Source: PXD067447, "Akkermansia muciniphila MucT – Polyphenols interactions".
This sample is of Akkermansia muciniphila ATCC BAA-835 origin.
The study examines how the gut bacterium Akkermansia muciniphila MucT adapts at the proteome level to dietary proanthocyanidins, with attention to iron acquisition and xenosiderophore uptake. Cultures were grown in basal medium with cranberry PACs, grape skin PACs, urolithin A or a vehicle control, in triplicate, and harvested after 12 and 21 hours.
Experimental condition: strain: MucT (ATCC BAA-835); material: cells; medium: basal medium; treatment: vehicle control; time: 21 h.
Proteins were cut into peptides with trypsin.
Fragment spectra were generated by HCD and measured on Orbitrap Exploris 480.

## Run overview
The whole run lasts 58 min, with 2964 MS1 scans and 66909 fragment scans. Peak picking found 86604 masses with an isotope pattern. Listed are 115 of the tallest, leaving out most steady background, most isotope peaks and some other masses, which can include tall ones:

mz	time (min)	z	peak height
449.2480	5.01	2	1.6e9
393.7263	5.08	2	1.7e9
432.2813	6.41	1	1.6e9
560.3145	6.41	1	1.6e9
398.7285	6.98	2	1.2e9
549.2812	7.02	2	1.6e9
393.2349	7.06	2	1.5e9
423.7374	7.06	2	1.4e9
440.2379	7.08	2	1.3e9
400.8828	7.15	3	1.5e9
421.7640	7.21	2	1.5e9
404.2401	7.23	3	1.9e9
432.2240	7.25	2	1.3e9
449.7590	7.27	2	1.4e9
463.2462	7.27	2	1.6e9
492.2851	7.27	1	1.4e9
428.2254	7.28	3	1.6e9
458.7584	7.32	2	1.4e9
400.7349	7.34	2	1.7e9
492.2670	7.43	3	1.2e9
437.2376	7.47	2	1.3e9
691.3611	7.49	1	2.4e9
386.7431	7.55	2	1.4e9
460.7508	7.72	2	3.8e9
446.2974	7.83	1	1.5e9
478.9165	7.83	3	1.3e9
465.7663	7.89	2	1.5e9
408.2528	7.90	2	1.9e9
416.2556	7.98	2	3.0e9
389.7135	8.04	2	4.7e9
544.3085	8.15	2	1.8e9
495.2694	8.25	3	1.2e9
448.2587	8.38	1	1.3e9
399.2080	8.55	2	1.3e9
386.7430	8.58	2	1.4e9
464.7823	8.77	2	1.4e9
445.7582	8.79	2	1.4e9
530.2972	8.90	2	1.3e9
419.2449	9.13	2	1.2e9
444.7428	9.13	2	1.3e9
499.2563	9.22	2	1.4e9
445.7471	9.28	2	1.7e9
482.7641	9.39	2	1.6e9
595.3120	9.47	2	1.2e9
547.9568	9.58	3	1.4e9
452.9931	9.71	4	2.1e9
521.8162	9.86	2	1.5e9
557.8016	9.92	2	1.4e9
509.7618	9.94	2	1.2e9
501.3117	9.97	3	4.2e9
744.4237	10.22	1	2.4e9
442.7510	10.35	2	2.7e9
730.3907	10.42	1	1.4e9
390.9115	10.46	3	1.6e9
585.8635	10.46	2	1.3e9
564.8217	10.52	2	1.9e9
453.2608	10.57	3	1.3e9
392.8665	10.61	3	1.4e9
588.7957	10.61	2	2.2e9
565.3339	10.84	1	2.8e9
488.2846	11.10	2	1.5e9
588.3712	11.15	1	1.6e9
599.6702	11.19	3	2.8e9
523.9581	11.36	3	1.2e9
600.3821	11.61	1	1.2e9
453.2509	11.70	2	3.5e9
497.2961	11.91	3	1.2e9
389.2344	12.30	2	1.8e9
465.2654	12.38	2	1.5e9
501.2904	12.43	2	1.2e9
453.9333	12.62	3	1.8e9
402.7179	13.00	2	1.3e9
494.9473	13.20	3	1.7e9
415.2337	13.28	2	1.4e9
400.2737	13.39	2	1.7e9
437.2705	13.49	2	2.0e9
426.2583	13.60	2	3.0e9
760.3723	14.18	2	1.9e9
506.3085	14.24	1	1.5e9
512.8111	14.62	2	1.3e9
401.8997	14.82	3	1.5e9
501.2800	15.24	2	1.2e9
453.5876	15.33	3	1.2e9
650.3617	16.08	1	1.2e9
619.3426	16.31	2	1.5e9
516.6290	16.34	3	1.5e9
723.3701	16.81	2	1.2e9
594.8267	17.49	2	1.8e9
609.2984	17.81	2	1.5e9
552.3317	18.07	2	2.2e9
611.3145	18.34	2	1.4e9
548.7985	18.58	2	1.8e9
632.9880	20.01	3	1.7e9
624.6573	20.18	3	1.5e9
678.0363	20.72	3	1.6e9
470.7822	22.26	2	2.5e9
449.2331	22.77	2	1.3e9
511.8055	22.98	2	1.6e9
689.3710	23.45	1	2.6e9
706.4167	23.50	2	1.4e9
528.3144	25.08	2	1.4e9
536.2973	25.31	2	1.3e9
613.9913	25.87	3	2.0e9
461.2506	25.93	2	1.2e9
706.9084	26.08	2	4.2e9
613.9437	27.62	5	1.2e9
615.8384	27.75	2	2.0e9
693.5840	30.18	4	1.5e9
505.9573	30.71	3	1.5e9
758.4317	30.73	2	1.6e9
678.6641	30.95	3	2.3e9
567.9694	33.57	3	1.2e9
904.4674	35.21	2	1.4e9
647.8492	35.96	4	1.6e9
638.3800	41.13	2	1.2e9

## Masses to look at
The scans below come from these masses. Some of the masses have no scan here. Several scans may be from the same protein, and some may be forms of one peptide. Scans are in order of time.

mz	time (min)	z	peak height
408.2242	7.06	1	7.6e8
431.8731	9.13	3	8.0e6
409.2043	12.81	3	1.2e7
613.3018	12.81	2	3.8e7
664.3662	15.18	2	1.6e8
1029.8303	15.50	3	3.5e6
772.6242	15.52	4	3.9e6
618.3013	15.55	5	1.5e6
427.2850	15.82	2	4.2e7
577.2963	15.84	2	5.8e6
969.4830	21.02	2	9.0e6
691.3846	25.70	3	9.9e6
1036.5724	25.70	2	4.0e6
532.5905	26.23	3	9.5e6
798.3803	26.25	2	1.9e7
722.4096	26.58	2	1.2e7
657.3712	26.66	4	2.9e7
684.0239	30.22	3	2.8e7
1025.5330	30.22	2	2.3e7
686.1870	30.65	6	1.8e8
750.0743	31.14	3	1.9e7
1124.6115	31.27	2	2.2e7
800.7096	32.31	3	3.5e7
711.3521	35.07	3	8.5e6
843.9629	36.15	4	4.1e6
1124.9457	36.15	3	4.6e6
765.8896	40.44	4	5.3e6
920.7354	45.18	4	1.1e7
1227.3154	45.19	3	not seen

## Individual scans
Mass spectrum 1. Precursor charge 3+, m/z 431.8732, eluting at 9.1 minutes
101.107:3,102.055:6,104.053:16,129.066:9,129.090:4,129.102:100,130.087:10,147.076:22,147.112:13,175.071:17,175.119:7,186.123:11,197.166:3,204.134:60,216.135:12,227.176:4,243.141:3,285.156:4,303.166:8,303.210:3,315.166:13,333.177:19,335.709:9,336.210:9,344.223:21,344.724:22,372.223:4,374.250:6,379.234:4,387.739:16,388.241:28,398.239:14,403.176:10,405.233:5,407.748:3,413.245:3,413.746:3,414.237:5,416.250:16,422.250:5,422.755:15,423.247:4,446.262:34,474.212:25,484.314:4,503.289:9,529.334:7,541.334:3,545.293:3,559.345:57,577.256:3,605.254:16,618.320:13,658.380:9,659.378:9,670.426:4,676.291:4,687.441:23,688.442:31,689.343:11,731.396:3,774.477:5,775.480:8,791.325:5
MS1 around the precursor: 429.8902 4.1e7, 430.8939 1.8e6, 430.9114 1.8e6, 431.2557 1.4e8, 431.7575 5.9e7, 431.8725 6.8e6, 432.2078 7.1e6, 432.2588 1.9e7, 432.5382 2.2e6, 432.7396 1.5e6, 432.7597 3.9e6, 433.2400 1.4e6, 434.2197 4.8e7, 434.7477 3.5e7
What it could be:
#1 RMDAMADEAKR (prob. 90%)
From: Uncharacterized protein (Amuc_1985, B2UNT0)
Peaks accounted for: 101.107 is imm(K), 102.055 is imm(E), 104.053 is imm(M), 175.119 is y1, 374.250 is y3, 403.176 is b3, 474.212 is b4, 503.289 is y4, 577.256 is a5, 605.254 is b5, 618.320 is y5, 676.291 is b6, 791.325 is b7
Probable co-eluting peptide: SSKLLEGK, 2+, precursor 431.26. Ions: 147.112 is y1, 175.071 is b2, 204.134 is y2, 303.166 is b3, 333.177 is y3, 416.250 is b4, 446.262 is y4, 529.334 is b5, 559.345 is y5, 658.380 is b6, 687.441 is y6, 774.477 is y7

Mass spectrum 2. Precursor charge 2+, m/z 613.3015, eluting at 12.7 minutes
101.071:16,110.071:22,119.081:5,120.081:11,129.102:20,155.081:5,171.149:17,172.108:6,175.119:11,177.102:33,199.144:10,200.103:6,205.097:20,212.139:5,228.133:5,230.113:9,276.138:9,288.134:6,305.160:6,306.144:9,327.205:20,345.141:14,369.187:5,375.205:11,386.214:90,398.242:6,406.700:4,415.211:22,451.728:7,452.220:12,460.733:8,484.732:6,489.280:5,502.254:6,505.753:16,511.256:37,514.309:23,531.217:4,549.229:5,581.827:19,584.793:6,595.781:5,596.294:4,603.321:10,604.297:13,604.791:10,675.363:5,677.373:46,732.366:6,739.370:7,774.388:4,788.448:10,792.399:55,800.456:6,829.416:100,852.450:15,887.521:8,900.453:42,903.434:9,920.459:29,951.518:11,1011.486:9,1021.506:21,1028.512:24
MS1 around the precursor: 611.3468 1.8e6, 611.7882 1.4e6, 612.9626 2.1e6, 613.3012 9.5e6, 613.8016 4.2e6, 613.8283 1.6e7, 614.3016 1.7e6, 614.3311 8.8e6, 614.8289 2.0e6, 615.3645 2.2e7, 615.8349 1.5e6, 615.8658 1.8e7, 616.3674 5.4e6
What it could be:
#1 GFTQDYKPGGR (prob. 99%)
From: Uncharacterized protein (Amuc_1985, B2UNT0)
Peaks accounted for: 101.071 is imm(Q), 120.081 is imm(F), 155.081 is internal PG, 175.119 is y1, 177.102 is a2, 205.097 is b2, 230.113 is internal TQ, 288.134 is b3-H2O, 306.144 is b3, 345.141 is internal TQD, 369.187 is y4-NH3, 386.214 is y4, 451.728 is y8-H2O++, 452.220 is y8-NH3++, 460.733 is y8++, 502.254 is y9-H2O++, 511.256 is y9++, 514.309 is y5, 531.217 is b5-H2O, 549.229 is b5, 584.793 is y10++, 604.297 is parent-H2O++, 604.791 is parent-NH3++, 677.373 is y6, 774.388 is y7-H2O, 792.399 is y7, 903.434 is y8-NH3, 920.459 is y8, 1021.506 is y9
Probable co-eluting peptide: M(+15.99)KVLSSLASM(+15.99)K, 2+, precursor 613.83. Ions: 276.138 is b2, 375.205 is b3, 739.370 is y7, 852.450 is y8, 951.518 is y9

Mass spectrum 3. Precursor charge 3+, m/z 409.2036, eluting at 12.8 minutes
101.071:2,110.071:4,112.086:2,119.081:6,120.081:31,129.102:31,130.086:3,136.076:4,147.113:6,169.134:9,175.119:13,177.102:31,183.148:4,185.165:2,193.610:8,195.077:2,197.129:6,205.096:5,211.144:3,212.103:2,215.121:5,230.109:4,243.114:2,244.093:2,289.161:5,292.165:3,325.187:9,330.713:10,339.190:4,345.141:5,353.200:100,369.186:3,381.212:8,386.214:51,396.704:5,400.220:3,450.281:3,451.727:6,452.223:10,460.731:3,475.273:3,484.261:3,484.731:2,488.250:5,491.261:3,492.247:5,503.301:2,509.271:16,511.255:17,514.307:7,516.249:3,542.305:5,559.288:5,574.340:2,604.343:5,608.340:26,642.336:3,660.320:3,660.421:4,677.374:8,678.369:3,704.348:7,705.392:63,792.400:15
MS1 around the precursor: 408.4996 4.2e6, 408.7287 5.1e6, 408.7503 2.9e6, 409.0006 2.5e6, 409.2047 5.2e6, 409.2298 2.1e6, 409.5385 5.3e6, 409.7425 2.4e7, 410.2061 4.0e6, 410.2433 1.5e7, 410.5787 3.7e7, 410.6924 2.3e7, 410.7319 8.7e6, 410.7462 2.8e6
Same neutral mass as scan 2, in a different charge state and at about the same time. Recurring here: that scan's b2, y1, y4, y5, y6, y7, y8++ and y9++.
What it could be:
#1 GFTQDYKPGGR (prob. 99%)
From: Uncharacterized protein (Amuc_1985, B2UNT0)
Peaks accounted for: 101.071 is imm(Q), 112.086 is imm(R-NH3), 120.081 is imm(F), 136.076 is imm(Y), 175.119 is y1, 177.102 is a2, 193.610 is y4++, 205.096 is b2, 212.103 is internal PGG, 289.161 is y3, 339.190 is y6++, 345.141 is internal TQD, 369.186 is y4-NH3, 386.214 is y4, 396.704 is y7++, 451.727 is y8-H2O++, 452.223 is y8-NH3++, 460.731 is y8++, 511.255 is y9++, 514.307 is y5, 677.374 is y6, 792.400 is y7
Probable co-eluting peptide: IPVQYAK, 2+, precursor 409.74. Ions: 147.113 is y1, 211.144 is b2, 381.212 is y3, 509.271 is y4, 608.340 is y5, 705.392 is y6

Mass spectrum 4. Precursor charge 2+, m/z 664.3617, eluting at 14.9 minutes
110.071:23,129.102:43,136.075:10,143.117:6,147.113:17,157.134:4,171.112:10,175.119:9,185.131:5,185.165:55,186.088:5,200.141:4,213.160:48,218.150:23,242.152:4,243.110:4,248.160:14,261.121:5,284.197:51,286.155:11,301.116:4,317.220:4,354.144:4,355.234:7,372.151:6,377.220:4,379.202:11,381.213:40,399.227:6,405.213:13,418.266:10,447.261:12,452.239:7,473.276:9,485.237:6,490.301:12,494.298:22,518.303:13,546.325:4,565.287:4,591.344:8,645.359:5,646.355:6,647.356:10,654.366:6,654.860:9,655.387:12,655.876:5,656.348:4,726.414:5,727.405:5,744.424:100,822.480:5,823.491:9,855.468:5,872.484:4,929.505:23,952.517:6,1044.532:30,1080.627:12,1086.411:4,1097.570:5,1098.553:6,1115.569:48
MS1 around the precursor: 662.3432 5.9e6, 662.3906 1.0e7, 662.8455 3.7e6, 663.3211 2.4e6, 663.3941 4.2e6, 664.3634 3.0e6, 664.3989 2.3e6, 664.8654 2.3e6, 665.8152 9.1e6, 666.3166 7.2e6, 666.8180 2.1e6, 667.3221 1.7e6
What it could be:
#1 VLADGQPTQTGLK (prob. 90%)
From: Uncharacterized protein (Amuc_1985, B2UNT0)
Peaks accounted for: 129.102 is y1-H2O, 143.117 is internal GL-CO, 147.113 is y1, 157.134 is internal LA-CO, 171.112 is internal GL, 185.131 is internal LA, 185.165 is a2, 186.088 is internal GQ, 213.160 is b2, 284.197 is b3, 301.116 is internal DGQ, 317.220 is y3, 372.151 is internal ADGQ, 381.213 is b4-H2O, 399.227 is b4, 418.266 is y4, 485.237 is internal PTQTG, 546.325 is y5, 726.414 is y7-H2O, 727.405 is y7-NH3, 744.424 is y7, 872.484 is y8, 929.505 is y9, 1044.532 is y10, 1115.569 is y11

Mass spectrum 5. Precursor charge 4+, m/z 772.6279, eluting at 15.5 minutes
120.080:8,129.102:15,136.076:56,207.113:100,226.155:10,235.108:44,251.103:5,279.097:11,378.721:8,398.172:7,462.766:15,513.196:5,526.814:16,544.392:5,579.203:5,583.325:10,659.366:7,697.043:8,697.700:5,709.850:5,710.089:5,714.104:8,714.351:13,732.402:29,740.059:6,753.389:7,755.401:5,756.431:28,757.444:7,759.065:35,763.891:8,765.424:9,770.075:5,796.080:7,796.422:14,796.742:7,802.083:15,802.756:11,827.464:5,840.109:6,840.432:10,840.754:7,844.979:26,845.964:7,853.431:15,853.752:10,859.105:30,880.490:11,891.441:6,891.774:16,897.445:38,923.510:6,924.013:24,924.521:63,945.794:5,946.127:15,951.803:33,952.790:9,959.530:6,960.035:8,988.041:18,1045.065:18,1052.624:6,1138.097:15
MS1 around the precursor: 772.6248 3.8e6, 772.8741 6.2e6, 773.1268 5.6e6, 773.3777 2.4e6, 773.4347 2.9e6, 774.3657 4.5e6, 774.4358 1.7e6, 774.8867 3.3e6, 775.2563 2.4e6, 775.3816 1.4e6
What it could be:
#1 SFYDGNEGENGASAPKPAGADKPAPGLRGEK (prob. 99%)
From: Uncharacterized protein (Amuc_1985, B2UNT0)
Peaks accounted for: 120.080 is imm(F), 129.102 is y1-H2O, 136.076 is imm(Y), 207.113 is a2, 226.155 is internal PK, 235.108 is b2, 251.103 is internal YD-CO, 279.097 is internal YD, 378.721 is y7++, 398.172 is b3, 462.766 is y9++, 513.196 is b4, 526.814 is y10++, 697.043 is y22+++, 714.104 is y29++++, 714.351 is y29++++ 13C, 732.402 is y15++, 740.059 is y23+++, 756.431 is y7, 759.065 is y24+++, 802.083 is y25+++, 827.464 is y8, 844.979 is y17++, 859.105 is y27+++, 880.490 is y18++, 897.445 is y28+++, 924.013 is y19++, 924.521 is y9, 951.803 is y29+++, 959.530 is y20++, 960.035 is y20++ 13C, 988.041 is y21++, 1045.065 is y22++, 1052.624 is y10, 1138.097 is y24++

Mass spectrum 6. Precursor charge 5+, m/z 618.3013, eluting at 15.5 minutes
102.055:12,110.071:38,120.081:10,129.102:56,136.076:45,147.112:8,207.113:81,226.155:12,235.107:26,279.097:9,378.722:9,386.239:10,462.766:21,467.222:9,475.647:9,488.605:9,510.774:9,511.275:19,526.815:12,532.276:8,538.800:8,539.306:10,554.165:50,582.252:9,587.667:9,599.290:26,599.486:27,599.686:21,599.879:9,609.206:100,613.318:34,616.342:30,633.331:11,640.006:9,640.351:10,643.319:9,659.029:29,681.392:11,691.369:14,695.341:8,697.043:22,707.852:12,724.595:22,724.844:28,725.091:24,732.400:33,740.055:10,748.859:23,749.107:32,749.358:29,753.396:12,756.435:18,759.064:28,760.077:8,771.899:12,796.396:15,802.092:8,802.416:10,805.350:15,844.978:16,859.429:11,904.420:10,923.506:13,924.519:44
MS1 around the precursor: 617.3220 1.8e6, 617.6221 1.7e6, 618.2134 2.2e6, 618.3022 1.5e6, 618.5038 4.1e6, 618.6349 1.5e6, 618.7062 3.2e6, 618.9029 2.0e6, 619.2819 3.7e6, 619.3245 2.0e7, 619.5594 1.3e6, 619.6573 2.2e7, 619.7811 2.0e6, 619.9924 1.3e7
Same neutral mass as scan 5, at another charge and at about the same time. Recurring here: that scan's y9, y9++, y10++, y15++, y17++, y22+++, y23+++ and y24+++.
What it could be:
#1 SFYDGNEGENGASAPKPAGADKPAPGLRGEK (prob. 90%)
From: Uncharacterized protein (Amuc_1985, B2UNT0)
Peaks accounted for: 102.055 is imm(E), 120.081 is imm(F), 129.102 is y1-H2O, 136.076 is imm(Y), 147.112 is y1, 207.113 is a2, 235.107 is b2, 378.722 is y7++, 462.766 is y9++, 488.605 is y15+++, 526.815 is y10++, 616.342 is y19+++, 659.029 is y21+++, 697.043 is y22+++, 732.400 is y15++, 740.055 is y23+++, 756.435 is y7, 759.064 is y24+++, 844.978 is y17++, 924.519 is y9

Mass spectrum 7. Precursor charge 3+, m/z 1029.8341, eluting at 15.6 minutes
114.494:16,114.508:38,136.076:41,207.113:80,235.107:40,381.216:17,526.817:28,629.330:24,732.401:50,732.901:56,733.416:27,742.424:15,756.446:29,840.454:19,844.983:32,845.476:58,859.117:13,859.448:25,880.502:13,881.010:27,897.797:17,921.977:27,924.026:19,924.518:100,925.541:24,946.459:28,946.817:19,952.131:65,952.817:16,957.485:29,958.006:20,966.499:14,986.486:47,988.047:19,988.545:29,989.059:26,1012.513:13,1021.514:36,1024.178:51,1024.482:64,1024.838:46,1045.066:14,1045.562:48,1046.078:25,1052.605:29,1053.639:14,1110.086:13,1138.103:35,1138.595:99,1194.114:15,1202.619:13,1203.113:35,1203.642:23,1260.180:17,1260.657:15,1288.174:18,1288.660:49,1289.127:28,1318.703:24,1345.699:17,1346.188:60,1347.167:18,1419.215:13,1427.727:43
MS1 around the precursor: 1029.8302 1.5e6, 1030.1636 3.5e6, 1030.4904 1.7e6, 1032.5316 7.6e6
Same neutral mass as scan 5, at another charge and at about the same time. The peaks in common include that scan's y10++, y15++, y17++, y18++, y19++, y21++, y22++ and y24++.
What it could be:
#1 SFYDGNEGENGASAPKPAGADKPAPGLRGEK (prob. 90%)
From: Uncharacterized protein (Amuc_1985, B2UNT0)
Peaks accounted for: 136.076 is imm(Y), 207.113 is a2, 235.107 is b2, 526.817 is y10++, 732.401 is y15++, 732.901 is y15++ 13C, 756.446 is y7, 844.983 is y17++, 880.502 is y18++, 881.010 is y18++ 13C, 924.026 is y19++, 924.518 is y9, 988.047 is y21++, 988.545 is y21++ 13C, 1024.178 is parent-NH3+++, 1045.066 is y22++, 1138.103 is y24++, 1194.114 is y25-NH3++, 1202.619 is y25++, 1203.113 is y25++ 13C, 1288.174 is y27++

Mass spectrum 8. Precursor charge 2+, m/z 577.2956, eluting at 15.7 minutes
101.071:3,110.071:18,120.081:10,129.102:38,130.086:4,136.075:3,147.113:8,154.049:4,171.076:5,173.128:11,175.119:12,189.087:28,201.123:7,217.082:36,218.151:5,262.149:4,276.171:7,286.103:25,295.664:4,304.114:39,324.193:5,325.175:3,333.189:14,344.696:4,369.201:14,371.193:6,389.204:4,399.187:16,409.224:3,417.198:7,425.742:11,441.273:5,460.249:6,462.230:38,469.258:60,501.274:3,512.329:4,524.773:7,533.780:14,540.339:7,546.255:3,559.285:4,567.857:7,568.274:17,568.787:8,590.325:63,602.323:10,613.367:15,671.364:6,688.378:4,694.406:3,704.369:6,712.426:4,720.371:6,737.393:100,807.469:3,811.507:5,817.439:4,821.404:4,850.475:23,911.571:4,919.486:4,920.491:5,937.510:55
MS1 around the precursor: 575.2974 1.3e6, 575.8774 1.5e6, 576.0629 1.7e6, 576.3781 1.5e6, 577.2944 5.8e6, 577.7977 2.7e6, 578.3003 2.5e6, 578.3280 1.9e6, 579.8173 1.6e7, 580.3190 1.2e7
What it could be:
#1 SESLFKEASR (prob. 99%)
From: Uncharacterized protein (Amuc_1985, B2UNT0)
Peaks accounted for: 120.081 is imm(F), 173.128 is internal SL-CO, 175.119 is y1, 189.087 is a2, 201.123 is internal SL, 217.082 is b2, 262.149 is y2, 276.171 is internal FK, 286.103 is b3-H2O, 295.664 is y5++, 304.114 is b3, 333.189 is y3, 369.201 is y6++, 389.204 is a4, 399.187 is b4-H2O, 417.198 is b4, 425.742 is y7++, 460.249 is y8-H2O++, 462.230 is y4, 469.258 is y8++, 524.773 is y9-H2O++, 533.780 is y9++, 546.255 is b5-H2O, 568.787 is parent-NH3++, 590.325 is y5, 720.371 is y6-NH3, 737.393 is y6, 821.404 is b7, 850.475 is y7, 920.491 is y8-NH3, 937.510 is y8

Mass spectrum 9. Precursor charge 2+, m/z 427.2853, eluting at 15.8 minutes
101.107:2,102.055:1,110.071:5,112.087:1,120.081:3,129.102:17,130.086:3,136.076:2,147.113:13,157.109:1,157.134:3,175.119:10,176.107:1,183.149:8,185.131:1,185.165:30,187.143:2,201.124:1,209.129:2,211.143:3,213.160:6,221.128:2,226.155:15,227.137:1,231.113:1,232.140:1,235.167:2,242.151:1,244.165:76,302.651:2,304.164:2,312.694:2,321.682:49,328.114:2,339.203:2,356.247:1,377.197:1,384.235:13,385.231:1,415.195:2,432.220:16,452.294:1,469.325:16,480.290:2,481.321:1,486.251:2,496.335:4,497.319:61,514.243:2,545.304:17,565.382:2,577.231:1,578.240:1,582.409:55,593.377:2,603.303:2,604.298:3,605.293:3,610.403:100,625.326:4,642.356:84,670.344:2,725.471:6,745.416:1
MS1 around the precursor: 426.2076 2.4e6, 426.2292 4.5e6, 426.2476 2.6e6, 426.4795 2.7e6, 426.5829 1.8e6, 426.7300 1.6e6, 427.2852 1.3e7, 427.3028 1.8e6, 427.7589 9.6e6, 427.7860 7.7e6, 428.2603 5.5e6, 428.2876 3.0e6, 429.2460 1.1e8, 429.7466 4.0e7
What it could be:
#1 RLNIIPK (prob. 98%)
From: Uncharacterized protein (Amuc_1985, B2UNT0)
Peaks accounted for: 101.107 is imm(K), 112.087 is imm(R-NH3), 129.102 is y1-H2O, 130.086 is y1-NH3, 147.113 is y1, 226.155 is y2-H2O, 227.137 is y2-NH3, 244.165 is y2, 384.235 is b3, 469.325 is a4, 480.290 is b4-NH3, 497.319 is b4, 582.409 is a5, 593.377 is b5-NH3, 610.403 is b5

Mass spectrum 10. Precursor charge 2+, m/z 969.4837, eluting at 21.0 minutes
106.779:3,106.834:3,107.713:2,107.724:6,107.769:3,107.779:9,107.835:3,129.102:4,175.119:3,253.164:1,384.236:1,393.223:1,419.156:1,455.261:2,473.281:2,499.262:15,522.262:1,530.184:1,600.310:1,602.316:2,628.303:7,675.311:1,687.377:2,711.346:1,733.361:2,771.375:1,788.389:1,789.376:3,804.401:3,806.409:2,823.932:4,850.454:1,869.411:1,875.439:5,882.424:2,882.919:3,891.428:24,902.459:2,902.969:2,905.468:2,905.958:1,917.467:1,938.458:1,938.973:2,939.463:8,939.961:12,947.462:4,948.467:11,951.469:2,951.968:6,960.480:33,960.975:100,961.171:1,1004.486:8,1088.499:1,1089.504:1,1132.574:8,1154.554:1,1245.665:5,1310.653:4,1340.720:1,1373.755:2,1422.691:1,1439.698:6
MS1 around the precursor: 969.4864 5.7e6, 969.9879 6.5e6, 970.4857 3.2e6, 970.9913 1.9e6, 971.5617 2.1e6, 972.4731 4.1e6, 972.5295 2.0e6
What it could be:
#1 QYGSEKLKEAAMEQVAR (prob. 90%)
From: Uncharacterized protein (Amuc_1985, B2UNT0)
Peaks accounted for: 175.119 is y1, 419.156 is b4-NH3, 473.281 is y4, 602.316 is y5, 675.311 is b6-H2O, 687.377 is y12++, 733.361 is y6, 788.389 is b7-H2O, 789.376 is b7-NH3, 804.401 is y7, 806.409 is b7, 823.932 is y15++, 875.439 is y8, 882.424 is b16++, 882.919 is b16++ 13C, 905.468 is y16++, 917.467 is b8-NH3, 960.480 is parent-H2O++, 960.975 is parent-NH3++, 1004.486 is y9, 1132.574 is y10, 1245.665 is y11, 1373.755 is y12
Probable co-eluting peptide: IRNDEPAYETAREFAR, 2+, precursor 969.48. Ions: 384.236 is b3, 393.223 is y3, 499.262 is b4, 628.303 is b5, 850.454 is y7, 1088.499 is b9, 1310.653 is y11, 1439.698 is y12

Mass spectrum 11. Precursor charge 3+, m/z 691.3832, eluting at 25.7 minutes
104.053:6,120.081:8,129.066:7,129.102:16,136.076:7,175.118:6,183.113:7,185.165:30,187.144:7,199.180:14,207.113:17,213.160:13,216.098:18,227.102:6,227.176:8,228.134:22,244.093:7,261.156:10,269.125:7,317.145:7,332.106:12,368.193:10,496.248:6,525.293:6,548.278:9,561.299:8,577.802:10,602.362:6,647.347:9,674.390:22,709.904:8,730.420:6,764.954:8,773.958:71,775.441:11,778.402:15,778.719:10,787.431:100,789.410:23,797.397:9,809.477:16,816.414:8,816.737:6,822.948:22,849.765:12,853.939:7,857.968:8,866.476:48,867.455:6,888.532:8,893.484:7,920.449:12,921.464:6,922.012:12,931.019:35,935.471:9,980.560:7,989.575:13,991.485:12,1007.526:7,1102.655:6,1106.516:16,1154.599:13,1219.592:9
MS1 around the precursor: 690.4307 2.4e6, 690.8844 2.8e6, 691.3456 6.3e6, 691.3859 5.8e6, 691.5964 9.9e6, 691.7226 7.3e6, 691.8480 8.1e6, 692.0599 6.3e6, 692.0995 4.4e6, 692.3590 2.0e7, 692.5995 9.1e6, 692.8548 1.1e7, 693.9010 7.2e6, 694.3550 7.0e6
What it could be:
#1 AGVISAPEGSTLTLKVSASQR (prob. 99%)
From: Uncharacterized protein (Amuc_1985, B2UNT0)
Peaks accounted for: 129.066 is b2, 175.118 is y1, 228.134 is b3, 548.278 is y5, 602.362 is y11++, 647.347 is y6, 674.390 is y13++, 775.441 is y7, 787.431 is y15++, 822.948 is y16++, 888.532 is y8, 989.575 is y9, 1102.655 is y10
Probable co-eluting peptide: TNTISEREKQDQLLDAMDLEREK, 4+, precursor 691.35. Ions: 216.098 is b2, 317.145 is b3, 561.299 is y4, 789.410 is y6, 920.449 is y7, 991.485 is y8, 1106.516 is y9, 1219.592 is y10

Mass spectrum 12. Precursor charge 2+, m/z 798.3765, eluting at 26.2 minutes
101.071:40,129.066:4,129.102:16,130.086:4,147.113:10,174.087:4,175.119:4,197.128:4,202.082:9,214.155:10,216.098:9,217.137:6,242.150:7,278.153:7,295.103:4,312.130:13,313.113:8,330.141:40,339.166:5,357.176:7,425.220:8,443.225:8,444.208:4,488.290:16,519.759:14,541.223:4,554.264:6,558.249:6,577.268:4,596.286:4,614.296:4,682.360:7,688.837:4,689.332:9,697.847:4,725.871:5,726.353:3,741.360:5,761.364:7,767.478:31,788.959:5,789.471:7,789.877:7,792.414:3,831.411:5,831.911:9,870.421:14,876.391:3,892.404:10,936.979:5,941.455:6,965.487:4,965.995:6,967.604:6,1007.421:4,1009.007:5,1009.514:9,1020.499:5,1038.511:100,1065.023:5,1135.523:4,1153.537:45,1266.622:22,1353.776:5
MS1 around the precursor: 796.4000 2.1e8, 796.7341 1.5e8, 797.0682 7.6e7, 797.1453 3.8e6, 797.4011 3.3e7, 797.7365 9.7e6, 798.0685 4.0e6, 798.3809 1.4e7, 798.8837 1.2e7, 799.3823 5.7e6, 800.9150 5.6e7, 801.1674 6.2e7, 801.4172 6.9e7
What it could be:
#1 NSQIDPAGMKEFMK (prob. 90%)
From: Uncharacterized protein (Amuc_1985, B2UNT0)
Peaks accounted for: 101.071 is imm(Q), 129.066 is internal AG, 129.102 is y1-H2O, 130.086 is y1-NH3, 147.113 is y1, 174.087 is a2, 202.082 is b2, 214.155 is internal QI-CO, 216.098 is internal SQ, 242.150 is internal QI, 278.153 is y2, 312.130 is b3-H2O, 313.113 is b3-NH3, 330.141 is b3, 357.176 is internal QID, 425.220 is y3, 443.225 is b4, 444.208 is internal SQID, 519.759 is y9++, 541.223 is b5-NH3, 554.264 is y4, 558.249 is b5, 577.268 is y10++, 614.296 is internal PAGMKE, 682.360 is y5, 688.837 is y12-H2O++, 689.332 is y12-NH3++, 697.847 is y12++, 741.360 is y13++, 870.421 is y7, 941.455 is y8, 1020.499 is y9-H2O, 1038.511 is y9, 1135.523 is y10-H2O, 1153.537 is y10, 1266.622 is y11

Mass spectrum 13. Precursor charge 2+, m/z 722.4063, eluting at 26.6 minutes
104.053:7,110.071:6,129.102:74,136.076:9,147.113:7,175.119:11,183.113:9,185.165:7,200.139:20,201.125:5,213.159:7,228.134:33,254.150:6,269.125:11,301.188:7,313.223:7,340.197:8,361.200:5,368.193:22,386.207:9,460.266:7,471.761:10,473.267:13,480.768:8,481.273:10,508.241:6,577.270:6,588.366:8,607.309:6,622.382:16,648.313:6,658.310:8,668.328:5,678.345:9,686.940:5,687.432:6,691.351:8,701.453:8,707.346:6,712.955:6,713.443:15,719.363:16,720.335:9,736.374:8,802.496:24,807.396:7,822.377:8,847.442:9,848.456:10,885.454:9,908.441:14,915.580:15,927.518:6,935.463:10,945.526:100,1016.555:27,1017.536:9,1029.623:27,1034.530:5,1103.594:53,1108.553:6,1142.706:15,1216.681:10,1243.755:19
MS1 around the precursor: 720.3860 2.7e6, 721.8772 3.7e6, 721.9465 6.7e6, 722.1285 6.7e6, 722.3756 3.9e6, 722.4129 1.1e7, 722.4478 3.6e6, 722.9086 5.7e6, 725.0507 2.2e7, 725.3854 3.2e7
Against scan 11, this peptide measures about 628.33 Da lighter. Recurring here: scan 11's b3. Shifted by that mass, divided by the ion's charge: scan 11's y7 to 147.113 (y1 here), y15++ to 473.267 (y9++ here).
What it could be:
#1 AGVISAPEGSTLTLK (prob. 90%)
From: Uncharacterized protein (Amuc_1985, B2UNT0)
Peaks accounted for: 129.102 is y1-H2O, 147.113 is y1, 200.139 is a3, 228.134 is b3, 473.267 is y9++, 481.273 is b6-H2O, 927.518 is y9-H2O, 945.526 is y9, 1016.555 is y10, 1103.594 is y11, 1216.681 is y12

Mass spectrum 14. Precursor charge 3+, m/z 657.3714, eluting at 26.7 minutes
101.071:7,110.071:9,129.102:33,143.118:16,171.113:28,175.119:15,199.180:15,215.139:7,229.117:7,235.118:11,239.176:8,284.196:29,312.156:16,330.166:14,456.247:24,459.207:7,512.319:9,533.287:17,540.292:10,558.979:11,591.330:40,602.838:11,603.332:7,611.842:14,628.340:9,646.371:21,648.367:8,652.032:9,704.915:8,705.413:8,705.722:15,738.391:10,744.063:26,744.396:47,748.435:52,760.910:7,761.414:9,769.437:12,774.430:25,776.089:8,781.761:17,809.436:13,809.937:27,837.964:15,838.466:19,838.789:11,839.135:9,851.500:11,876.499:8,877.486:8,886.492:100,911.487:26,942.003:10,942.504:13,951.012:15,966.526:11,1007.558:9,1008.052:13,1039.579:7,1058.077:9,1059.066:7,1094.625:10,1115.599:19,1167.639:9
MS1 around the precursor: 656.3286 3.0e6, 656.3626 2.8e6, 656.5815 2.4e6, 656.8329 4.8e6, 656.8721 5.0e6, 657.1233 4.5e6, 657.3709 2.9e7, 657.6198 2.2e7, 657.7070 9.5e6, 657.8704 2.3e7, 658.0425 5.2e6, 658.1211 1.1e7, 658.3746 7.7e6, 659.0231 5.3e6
What it could be:
#1 IRLEPIEDKQPSIYLR (prob. 90%)
From: Uncharacterized protein (Amuc_1985, B2UNT0)
Peaks accounted for: 101.071 is imm(Q), 175.119 is y1, 512.319 is b4, 602.838 is b10-H2O++, 603.332 is b10-NH3++, 611.842 is b10++, 748.435 is y6, 851.500 is b7, 876.499 is y7, 966.526 is b8, 1094.625 is b9
Probable co-eluting peptide: IGLIDTLEPHELKQKHQIAGMVR, 4+, precursor 657.37. Ions: 171.113 is b2, 284.196 is b3, 533.287 is y5, 646.371 is y6, 774.430 is y7, 911.487 is y8, 1039.579 is y9, 1167.639 is y10

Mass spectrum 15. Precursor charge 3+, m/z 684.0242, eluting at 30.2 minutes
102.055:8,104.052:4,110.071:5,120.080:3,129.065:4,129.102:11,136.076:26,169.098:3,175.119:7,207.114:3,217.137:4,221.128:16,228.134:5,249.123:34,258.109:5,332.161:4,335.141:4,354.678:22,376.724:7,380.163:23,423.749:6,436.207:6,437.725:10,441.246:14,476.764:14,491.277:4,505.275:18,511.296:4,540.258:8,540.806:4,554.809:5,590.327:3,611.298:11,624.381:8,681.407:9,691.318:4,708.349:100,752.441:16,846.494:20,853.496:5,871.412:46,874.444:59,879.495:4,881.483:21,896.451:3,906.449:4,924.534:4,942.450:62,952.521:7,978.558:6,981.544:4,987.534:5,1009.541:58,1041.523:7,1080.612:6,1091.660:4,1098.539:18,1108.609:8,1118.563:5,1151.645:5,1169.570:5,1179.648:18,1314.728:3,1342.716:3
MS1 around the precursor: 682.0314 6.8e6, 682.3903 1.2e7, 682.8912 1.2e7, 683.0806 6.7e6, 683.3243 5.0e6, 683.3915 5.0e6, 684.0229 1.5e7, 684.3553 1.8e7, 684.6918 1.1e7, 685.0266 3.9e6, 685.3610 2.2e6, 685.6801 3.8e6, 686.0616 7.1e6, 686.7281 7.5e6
What it could be:
#1 GRPSLLGAEAGVAYPAYMAR (prob. 99%)
From: Uncharacterized protein (Amuc_1985, B2UNT0)
Peaks accounted for: 102.055 is imm(E), 104.052 is imm(M), 129.065 is internal GA, 136.076 is imm(Y), 169.098 is internal PA, 175.119 is y1, 228.134 is internal AGV, 258.109 is internal GAE, 332.161 is internal AYP, 354.678 is y6++, 376.724 is b8++, 436.207 is y7++, 441.246 is b9++, 476.764 is b10++, 505.275 is b11++, 511.296 is b5, 540.258 is y4, 554.809 is b12++, 590.327 is b13++, 611.298 is y5, 624.381 is b6, 681.407 is b7, 691.318 is y6-NH3, 708.349 is y6, 752.441 is b8, 871.412 is y7, 881.483 is b9, 942.450 is y8, 952.521 is b10, 981.544 is a11, 1009.541 is b11, 1041.523 is y9, 1080.612 is a12, 1098.539 is y10, 1108.609 is b12, 1151.645 is a13, 1169.570 is y11, 1179.648 is b13, 1342.716 is b14

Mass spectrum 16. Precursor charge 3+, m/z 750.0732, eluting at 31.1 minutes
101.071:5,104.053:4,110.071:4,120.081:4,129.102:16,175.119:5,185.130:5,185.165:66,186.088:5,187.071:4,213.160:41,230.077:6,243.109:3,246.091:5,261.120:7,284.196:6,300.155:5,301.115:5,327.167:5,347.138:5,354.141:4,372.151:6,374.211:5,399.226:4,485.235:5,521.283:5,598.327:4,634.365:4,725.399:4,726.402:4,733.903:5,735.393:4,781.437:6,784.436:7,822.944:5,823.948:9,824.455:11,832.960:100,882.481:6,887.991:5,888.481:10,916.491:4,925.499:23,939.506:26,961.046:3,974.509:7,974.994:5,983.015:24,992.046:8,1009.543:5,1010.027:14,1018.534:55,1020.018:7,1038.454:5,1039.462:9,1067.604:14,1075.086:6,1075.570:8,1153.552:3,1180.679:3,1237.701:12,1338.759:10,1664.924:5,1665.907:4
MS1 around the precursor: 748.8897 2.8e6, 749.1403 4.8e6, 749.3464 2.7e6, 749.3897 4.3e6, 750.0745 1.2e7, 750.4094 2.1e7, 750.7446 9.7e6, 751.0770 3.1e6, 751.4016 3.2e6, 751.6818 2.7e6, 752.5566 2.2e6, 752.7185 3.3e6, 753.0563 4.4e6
Against scan 4, this peptide measures about 920.49 Da heavier. Recurring here: that scan's b2, b3 and b4. Shifted by that mass: scan 4's y1 to 1067.604 (y9 here), y3 to 1237.701 (y11 here), y4 to 1338.759 (y12 here), y7 to 1664.924 (y15 here).
What it could be:
#1 VLADGQPTQTGLKGTFLFQAR (prob. 99%)
From: Uncharacterized protein (Amuc_1985, B2UNT0)
Peaks accounted for: 101.071 is imm(Q), 120.081 is imm(F), 175.119 is y1, 185.130 is internal LA, 185.165 is a2, 186.088 is internal GQ, 187.071 is internal AD, 213.160 is b2, 284.196 is b3, 300.155 is internal LAD, 301.115 is internal DGQ, 327.167 is internal QPT, 372.151 is internal ADGQ, 374.211 is y3, 399.226 is b4, 485.235 is internal PTQTG, 521.283 is y4, 634.365 is y5, 725.399 is b15-H2O++, 733.903 is y13++, 781.437 is y6, 784.436 is y14++, 823.948 is y15-H2O++, 824.455 is y15-NH3++, 832.960 is y15++, 882.481 is y7, 887.991 is y16-H2O++, 888.481 is y16-NH3++, 916.491 is y17-H2O++, 925.499 is y17++, 939.506 is y8, 974.509 is y18-NH3++, 983.015 is y18++, 1009.543 is y19-H2O++, 1010.027 is y19-NH3++, 1018.534 is y19++, 1067.604 is y9, 1075.086 is y20++, 1180.679 is y10, 1237.701 is y11, 1338.759 is y12, 1664.924 is y15

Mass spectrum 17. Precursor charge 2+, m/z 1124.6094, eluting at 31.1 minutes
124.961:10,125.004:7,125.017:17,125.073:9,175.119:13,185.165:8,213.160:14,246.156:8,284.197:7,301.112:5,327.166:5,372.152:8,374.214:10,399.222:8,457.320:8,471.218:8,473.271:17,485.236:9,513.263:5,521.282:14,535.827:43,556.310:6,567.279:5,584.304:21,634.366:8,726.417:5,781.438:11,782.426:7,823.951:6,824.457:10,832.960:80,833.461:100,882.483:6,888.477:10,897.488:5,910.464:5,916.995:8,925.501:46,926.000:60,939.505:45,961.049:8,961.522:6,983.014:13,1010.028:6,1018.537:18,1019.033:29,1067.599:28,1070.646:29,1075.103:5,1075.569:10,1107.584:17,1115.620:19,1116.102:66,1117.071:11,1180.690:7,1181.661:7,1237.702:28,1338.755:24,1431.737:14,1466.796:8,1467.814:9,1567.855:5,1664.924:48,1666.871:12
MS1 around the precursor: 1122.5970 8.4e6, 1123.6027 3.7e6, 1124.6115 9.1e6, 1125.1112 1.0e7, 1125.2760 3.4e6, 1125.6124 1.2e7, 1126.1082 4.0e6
Same neutral mass as scan 16, in a different charge state and at about the same time. Recurring here: that scan's y10, y11, y12, y15, y15++, y17++, y18++ and y19++.
What it could be:
#1 VLADGQPTQTGLKGTFLFQAR (prob. 99%)
From: Uncharacterized protein (Amuc_1985, B2UNT0)
Peaks accounted for: 175.119 is y1, 185.165 is a2, 213.160 is b2, 246.156 is y2, 284.197 is b3, 301.112 is internal DGQ, 327.166 is internal QPT, 372.152 is internal ADGQ, 374.214 is y3, 399.222 is b4, 485.236 is internal PTQTG, 521.282 is y4, 556.310 is a6, 567.279 is b6-NH3, 584.304 is b6, 634.366 is y5, 781.438 is y6, 823.951 is y15-H2O++, 824.457 is y15-H2O++ 13C, 832.960 is y15++, 833.461 is y15++ 13C, 882.483 is y7, 888.477 is y16-NH3++, 910.464 is b9, 916.995 is y17-NH3++, 925.501 is y17++, 926.000 is y17++ 13C, 939.505 is y8, 983.014 is y18++, 1010.028 is y19-NH3++, 1018.537 is y19++, 1019.033 is y19++ 13C, 1067.599 is y9, 1116.102 is parent-NH3++, 1180.690 is y10, 1237.702 is y11, 1338.755 is y12, 1466.796 is y13, 1567.855 is y14, 1664.924 is y15

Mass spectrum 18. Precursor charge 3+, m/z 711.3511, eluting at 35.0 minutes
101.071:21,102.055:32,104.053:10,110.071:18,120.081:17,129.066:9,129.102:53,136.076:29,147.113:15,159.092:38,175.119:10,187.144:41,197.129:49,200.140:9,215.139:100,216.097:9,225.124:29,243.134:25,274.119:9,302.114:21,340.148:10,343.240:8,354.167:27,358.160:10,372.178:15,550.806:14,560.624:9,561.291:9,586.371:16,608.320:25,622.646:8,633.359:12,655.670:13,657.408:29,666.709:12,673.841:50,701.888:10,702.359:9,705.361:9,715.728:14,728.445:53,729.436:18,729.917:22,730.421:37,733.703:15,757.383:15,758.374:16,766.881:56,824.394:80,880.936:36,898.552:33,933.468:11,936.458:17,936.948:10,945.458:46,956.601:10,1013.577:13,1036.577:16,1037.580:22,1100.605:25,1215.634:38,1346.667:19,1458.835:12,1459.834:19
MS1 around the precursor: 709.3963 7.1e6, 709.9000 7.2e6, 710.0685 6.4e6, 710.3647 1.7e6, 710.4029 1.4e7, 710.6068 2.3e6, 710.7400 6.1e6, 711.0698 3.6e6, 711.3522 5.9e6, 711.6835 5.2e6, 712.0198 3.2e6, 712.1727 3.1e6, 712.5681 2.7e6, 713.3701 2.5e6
What it could be:
#1 EIELDWMDSDGLAASRPVK (prob. 99%)
From: Uncharacterized protein (Amuc_1985, B2UNT0)
Peaks accounted for: 102.055 is a1, 104.053 is imm(M), 129.102 is y1-H2O, 147.113 is y1, 159.092 is imm(W), 197.129 is internal PV, 215.139 is a2, 225.124 is b2-H2O, 243.134 is b2, 274.119 is internal DW-CO, 302.114 is internal DW, 340.148 is internal ELD-H2O, 354.167 is b3-H2O, 358.160 is internal ELD, 372.178 is b3, 550.806 is y11++, 586.371 is y5, 608.320 is y12++, 657.408 is y6, 673.841 is y13++, 728.445 is y7, 758.374 is y14-NH3++, 766.881 is y14++, 824.394 is y15++, 880.936 is y16++, 898.552 is y9, 936.458 is y17-H2O++, 936.948 is y17-NH3++, 945.458 is y17++, 1013.577 is y10, 1100.605 is y11, 1215.634 is y12, 1346.667 is y13

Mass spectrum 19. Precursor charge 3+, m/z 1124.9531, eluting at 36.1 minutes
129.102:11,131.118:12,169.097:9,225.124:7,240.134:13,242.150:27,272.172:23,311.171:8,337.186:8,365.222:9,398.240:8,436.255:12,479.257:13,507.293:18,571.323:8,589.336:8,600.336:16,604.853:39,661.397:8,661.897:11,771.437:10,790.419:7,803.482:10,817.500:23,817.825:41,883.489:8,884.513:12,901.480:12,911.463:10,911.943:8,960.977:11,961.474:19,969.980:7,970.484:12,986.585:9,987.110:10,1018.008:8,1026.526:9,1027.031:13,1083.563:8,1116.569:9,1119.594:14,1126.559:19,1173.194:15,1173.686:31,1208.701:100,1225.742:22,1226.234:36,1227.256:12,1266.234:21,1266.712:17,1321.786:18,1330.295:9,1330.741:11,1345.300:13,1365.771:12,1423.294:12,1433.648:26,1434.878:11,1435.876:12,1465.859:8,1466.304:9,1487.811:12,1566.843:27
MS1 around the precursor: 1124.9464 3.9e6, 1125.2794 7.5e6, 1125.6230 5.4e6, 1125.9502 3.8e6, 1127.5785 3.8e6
What it could be:
#1 LQSAEDAQGQPLRVDGSSVIIPNILLEKEPR (prob. 90%)
From: Uncharacterized protein (Amuc_1985, B2UNT0)
Peaks accounted for: 225.124 is b2-NH3, 242.150 is b2, 272.172 is y2, 311.171 is b3-H2O, 604.853 is y10++, 661.397 is y11++, 661.897 is y11++ 13C, 771.437 is y6, 960.977 is b19-H2O++, 961.474 is b19-NH3++, 969.980 is b19++, 970.484 is b19++ 13C, 1018.008 is b20-NH3++, 1026.526 is b20++, 1027.031 is b20++ 13C, 1208.701 is y10, 1321.786 is y11, 1434.878 is y12, 1435.876 is y12 13C

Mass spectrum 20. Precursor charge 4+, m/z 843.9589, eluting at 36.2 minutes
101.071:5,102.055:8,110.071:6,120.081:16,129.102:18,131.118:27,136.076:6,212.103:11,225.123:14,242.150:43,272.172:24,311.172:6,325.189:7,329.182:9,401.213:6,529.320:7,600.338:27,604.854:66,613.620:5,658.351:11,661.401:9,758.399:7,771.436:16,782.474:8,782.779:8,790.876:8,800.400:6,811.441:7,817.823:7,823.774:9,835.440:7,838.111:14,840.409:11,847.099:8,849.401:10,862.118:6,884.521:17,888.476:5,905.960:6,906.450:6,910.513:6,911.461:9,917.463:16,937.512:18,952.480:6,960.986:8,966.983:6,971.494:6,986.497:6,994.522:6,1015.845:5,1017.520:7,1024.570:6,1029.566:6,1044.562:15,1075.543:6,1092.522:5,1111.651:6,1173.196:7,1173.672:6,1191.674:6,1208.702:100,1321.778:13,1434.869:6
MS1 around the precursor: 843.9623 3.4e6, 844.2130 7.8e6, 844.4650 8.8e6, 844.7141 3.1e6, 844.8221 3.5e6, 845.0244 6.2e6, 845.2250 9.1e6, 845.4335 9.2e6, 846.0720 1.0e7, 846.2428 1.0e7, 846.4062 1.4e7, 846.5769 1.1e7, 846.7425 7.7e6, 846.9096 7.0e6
The same neutral mass as scan 19, at another charge and at about the same time. The peaks in common include scan 19's b2, y2, y6, y10, y10++, y11, y11++ and y12.
What it could be:
#1 LQSAEDAQGQPLRVDGSSVIIPNILLEKEPR (prob. 90%)
From: Uncharacterized protein (Amuc_1985, B2UNT0)
Peaks accounted for: 101.071 is imm(Q), 102.055 is imm(E), 212.103 is internal PN, 225.123 is b2-NH3, 242.150 is b2, 272.172 is y2, 311.172 is b3-H2O, 325.189 is internal IPN, 329.182 is b3, 401.213 is y3, 604.854 is y10++, 658.351 is y5, 661.401 is y11++, 771.436 is y6, 884.521 is y7, 910.513 is y25+++, 1017.520 is b20-H2O++, 1044.562 is y29+++, 1111.651 is y9, 1191.674 is y10-NH3, 1208.702 is y10, 1321.778 is y11, 1434.869 is y12

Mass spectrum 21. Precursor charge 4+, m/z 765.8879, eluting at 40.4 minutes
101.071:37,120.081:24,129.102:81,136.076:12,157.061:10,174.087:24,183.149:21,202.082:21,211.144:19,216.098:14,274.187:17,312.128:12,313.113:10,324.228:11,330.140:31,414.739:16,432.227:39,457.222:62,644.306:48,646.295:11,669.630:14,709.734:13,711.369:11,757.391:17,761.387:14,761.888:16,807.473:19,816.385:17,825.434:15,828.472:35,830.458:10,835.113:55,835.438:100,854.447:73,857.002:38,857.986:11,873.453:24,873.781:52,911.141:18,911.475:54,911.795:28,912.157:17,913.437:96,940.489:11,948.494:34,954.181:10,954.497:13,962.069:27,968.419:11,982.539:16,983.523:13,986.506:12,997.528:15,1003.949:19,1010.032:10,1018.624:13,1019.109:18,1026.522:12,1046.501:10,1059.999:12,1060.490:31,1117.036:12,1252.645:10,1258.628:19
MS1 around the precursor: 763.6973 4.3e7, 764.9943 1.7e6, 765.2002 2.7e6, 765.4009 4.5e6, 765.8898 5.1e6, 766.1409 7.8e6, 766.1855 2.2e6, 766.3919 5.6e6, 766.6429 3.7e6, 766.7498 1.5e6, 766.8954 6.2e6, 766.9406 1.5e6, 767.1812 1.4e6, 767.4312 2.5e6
What it could be:
#1 NSQIDPAGMKEFMKGISMLKPIPDGPMK (prob. 90%)
From: Uncharacterized protein (Amuc_1985, B2UNT0)
Peaks accounted for: 101.071 is imm(Q), 120.081 is imm(F), 129.102 is y1-H2O, 174.087 is a2, 202.082 is b2, 312.128 is b3-H2O, 313.113 is b3-NH3, 330.140 is b3, 432.227 is y4, 644.306 is y6, 757.391 is y7, 761.387 is parent-H2O++++, 835.113 is y23+++, 854.447 is y8, 873.453 is y24+++, 873.781 is y24+++ 13C, 911.141 is y25+++, 911.475 is y25+++ 13C, 982.539 is y9, 1010.032 is y18++

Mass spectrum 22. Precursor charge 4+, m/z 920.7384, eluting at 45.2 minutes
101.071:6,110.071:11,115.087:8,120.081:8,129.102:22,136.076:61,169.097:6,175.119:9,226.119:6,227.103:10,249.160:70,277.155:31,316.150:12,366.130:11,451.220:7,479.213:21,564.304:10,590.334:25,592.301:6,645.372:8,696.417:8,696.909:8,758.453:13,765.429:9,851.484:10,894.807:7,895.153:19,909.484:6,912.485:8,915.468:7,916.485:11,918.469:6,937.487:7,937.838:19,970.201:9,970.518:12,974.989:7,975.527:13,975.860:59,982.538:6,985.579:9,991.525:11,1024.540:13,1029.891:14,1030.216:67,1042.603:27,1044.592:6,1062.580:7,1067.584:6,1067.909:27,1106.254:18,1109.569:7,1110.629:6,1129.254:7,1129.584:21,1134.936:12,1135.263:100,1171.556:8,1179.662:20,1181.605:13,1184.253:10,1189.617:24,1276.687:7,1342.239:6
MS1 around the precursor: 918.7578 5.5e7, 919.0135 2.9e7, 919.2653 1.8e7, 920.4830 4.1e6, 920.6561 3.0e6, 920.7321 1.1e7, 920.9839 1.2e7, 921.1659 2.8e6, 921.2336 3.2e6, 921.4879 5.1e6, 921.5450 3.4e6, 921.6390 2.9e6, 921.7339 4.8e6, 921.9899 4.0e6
What it could be:
#1 IYSDLYNQMTAFSLREKLDLVHGNILNAITAR (prob. 99%)
From: a variant or close relative of Uncharacterized protein (Amuc_1985, B2UNT0)
Peaks accounted for: 101.071 is imm(Q), 110.071 is imm(H), 120.081 is imm(F), 136.076 is imm(Y), 175.119 is y1, 249.160 is a2, 277.155 is b2, 316.150 is internal SDL, 366.130 is internal YSD, 451.220 is a4, 479.213 is b4, 564.304 is a5, 590.334 is y11++, 592.301 is b5, 645.372 is y6, 696.417 is y13++, 758.453 is y7, 851.484 is y23+++, 895.153 is y24+++, 916.485 is parent-NH3++++, 937.838 is y25+++, 975.860 is y26+++, 985.579 is y9, 1030.216 is y27+++, 1042.603 is y10, 1067.909 is y28+++, 1106.254 is y29+++, 1135.263 is y30+++, 1179.662 is y11, 1189.617 is y31+++, 1342.239 is y24++

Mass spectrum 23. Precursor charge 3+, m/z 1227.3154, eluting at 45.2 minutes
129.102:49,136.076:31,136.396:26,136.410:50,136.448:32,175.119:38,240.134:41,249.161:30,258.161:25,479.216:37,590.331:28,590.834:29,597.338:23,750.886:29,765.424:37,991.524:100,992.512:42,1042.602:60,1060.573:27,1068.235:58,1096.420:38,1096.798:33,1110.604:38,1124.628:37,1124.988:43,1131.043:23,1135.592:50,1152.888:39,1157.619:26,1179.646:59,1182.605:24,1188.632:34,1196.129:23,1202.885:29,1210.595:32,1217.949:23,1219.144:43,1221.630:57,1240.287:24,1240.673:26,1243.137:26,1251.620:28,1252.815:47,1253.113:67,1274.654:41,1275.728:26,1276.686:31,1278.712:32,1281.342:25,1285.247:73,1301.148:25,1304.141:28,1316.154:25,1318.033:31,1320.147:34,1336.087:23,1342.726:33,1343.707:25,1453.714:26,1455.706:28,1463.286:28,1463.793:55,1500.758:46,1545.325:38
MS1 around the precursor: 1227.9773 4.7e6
The same neutral mass as scan 22, at another charge and at about the same time. Shared peaks include that scan's b4, y1, y10, y11 and y11++.
What it could be:
#1 IYSDLYNQMTAFSLREKLDLVHGNILNAITAR (prob. 60%)
#2 anything else (prob. 40%)
From: a variant or close relative of Uncharacterized protein (Amuc_1985, B2UNT0), if the peptide is right
Peaks accounted for: 136.076 is imm(Y), 175.119 is y1, 249.161 is a2, 479.216 is b4, 590.331 is y11++, 590.834 is y11++ 13C, 1042.602 is y10, 1179.646 is y11, 1221.630 is parent-NH3+++, 1278.712 is y12, 1463.286 is y26++, 1463.793 is y26++ 13C

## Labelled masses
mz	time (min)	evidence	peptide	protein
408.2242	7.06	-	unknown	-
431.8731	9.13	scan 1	RMDAMADEAKR	Uncharacterized protein (B2UNT0)
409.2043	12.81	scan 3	GFTQDYKPGGR	Uncharacterized protein (B2UNT0)
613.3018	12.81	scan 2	GFTQDYKPGGR	Uncharacterized protein (B2UNT0)
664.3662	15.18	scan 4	VLADGQPTQTGLK	Uncharacterized protein (B2UNT0)
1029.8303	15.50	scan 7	SFYDGNEGENGASAPKPAGADKPAPGLRGEK	Uncharacterized protein (B2UNT0)
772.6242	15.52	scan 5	SFYDGNEGENGASAPKPAGADKPAPGLRGEK	Uncharacterized protein (B2UNT0)
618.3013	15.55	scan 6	SFYDGNEGENGASAPKPAGADKPAPGLRGEK	Uncharacterized protein (B2UNT0)
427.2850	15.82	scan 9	RLNIIPK	Uncharacterized protein (B2UNT0)
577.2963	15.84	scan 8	SESLFKEASR	Uncharacterized protein (B2UNT0)
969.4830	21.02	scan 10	QYGSEKLKEAAMEQVAR	Uncharacterized protein (B2UNT0)
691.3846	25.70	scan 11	AGVISAPEGSTLTLKVSASQR	Uncharacterized protein (B2UNT0)
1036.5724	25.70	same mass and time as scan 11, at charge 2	AGVISAPEGSTLTLKVSASQR	Uncharacterized protein (B2UNT0)
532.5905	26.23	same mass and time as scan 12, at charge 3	NSQIDPAGMKEFMK	Uncharacterized protein (B2UNT0)
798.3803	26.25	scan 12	NSQIDPAGMKEFMK	Uncharacterized protein (B2UNT0)
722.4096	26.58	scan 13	AGVISAPEGSTLTLK	Uncharacterized protein (B2UNT0)
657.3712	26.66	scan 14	IRLEPIEDKQPSIYLR	Uncharacterized protein (B2UNT0)
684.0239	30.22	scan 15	GRPSLLGAEAGVAYPAYMAR	Uncharacterized protein (B2UNT0)
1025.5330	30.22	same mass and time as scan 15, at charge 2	GRPSLLGAEAGVAYPAYMAR	Uncharacterized protein (B2UNT0)
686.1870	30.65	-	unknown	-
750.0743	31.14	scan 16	VLADGQPTQTGLKGTFLFQAR	Uncharacterized protein (B2UNT0)
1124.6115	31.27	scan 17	VLADGQPTQTGLKGTFLFQAR	Uncharacterized protein (B2UNT0)
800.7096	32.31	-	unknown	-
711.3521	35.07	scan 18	EIELDWMDSDGLAASRPVK	Uncharacterized protein (B2UNT0)
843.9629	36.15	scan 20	LQSAEDAQGQPLRVDGSSVIIPNILLEKEPR	Uncharacterized protein (B2UNT0)
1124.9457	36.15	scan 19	LQSAEDAQGQPLRVDGSSVIIPNILLEKEPR	Uncharacterized protein (B2UNT0)
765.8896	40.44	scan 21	NSQIDPAGMKEFMKGISMLKPIPDGPMK	Uncharacterized protein (B2UNT0)
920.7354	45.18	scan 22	IYSDLYNQMTAFSLREKLDLVHGNILNAITAR	a variant or close relative of Uncharacterized protein (B2UNT0)
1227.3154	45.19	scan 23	IYSDLYNQMTAFSLREKLDLVHGNILNAITAR (uncertain)	a variant or close relative of Uncharacterized protein (B2UNT0), if the peptide is right

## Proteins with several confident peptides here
- Scans 1, 2, 3, 4, 5, 6, 7, 8, 9, 10, 11, 12, 13, 14, 15, 16, 17, 18, 19, 20, 21 and 22: 17 peptides of Uncharacterized protein (Amuc_1985, B2UNT0) or of its close relatives. Scan 23 may belong here too.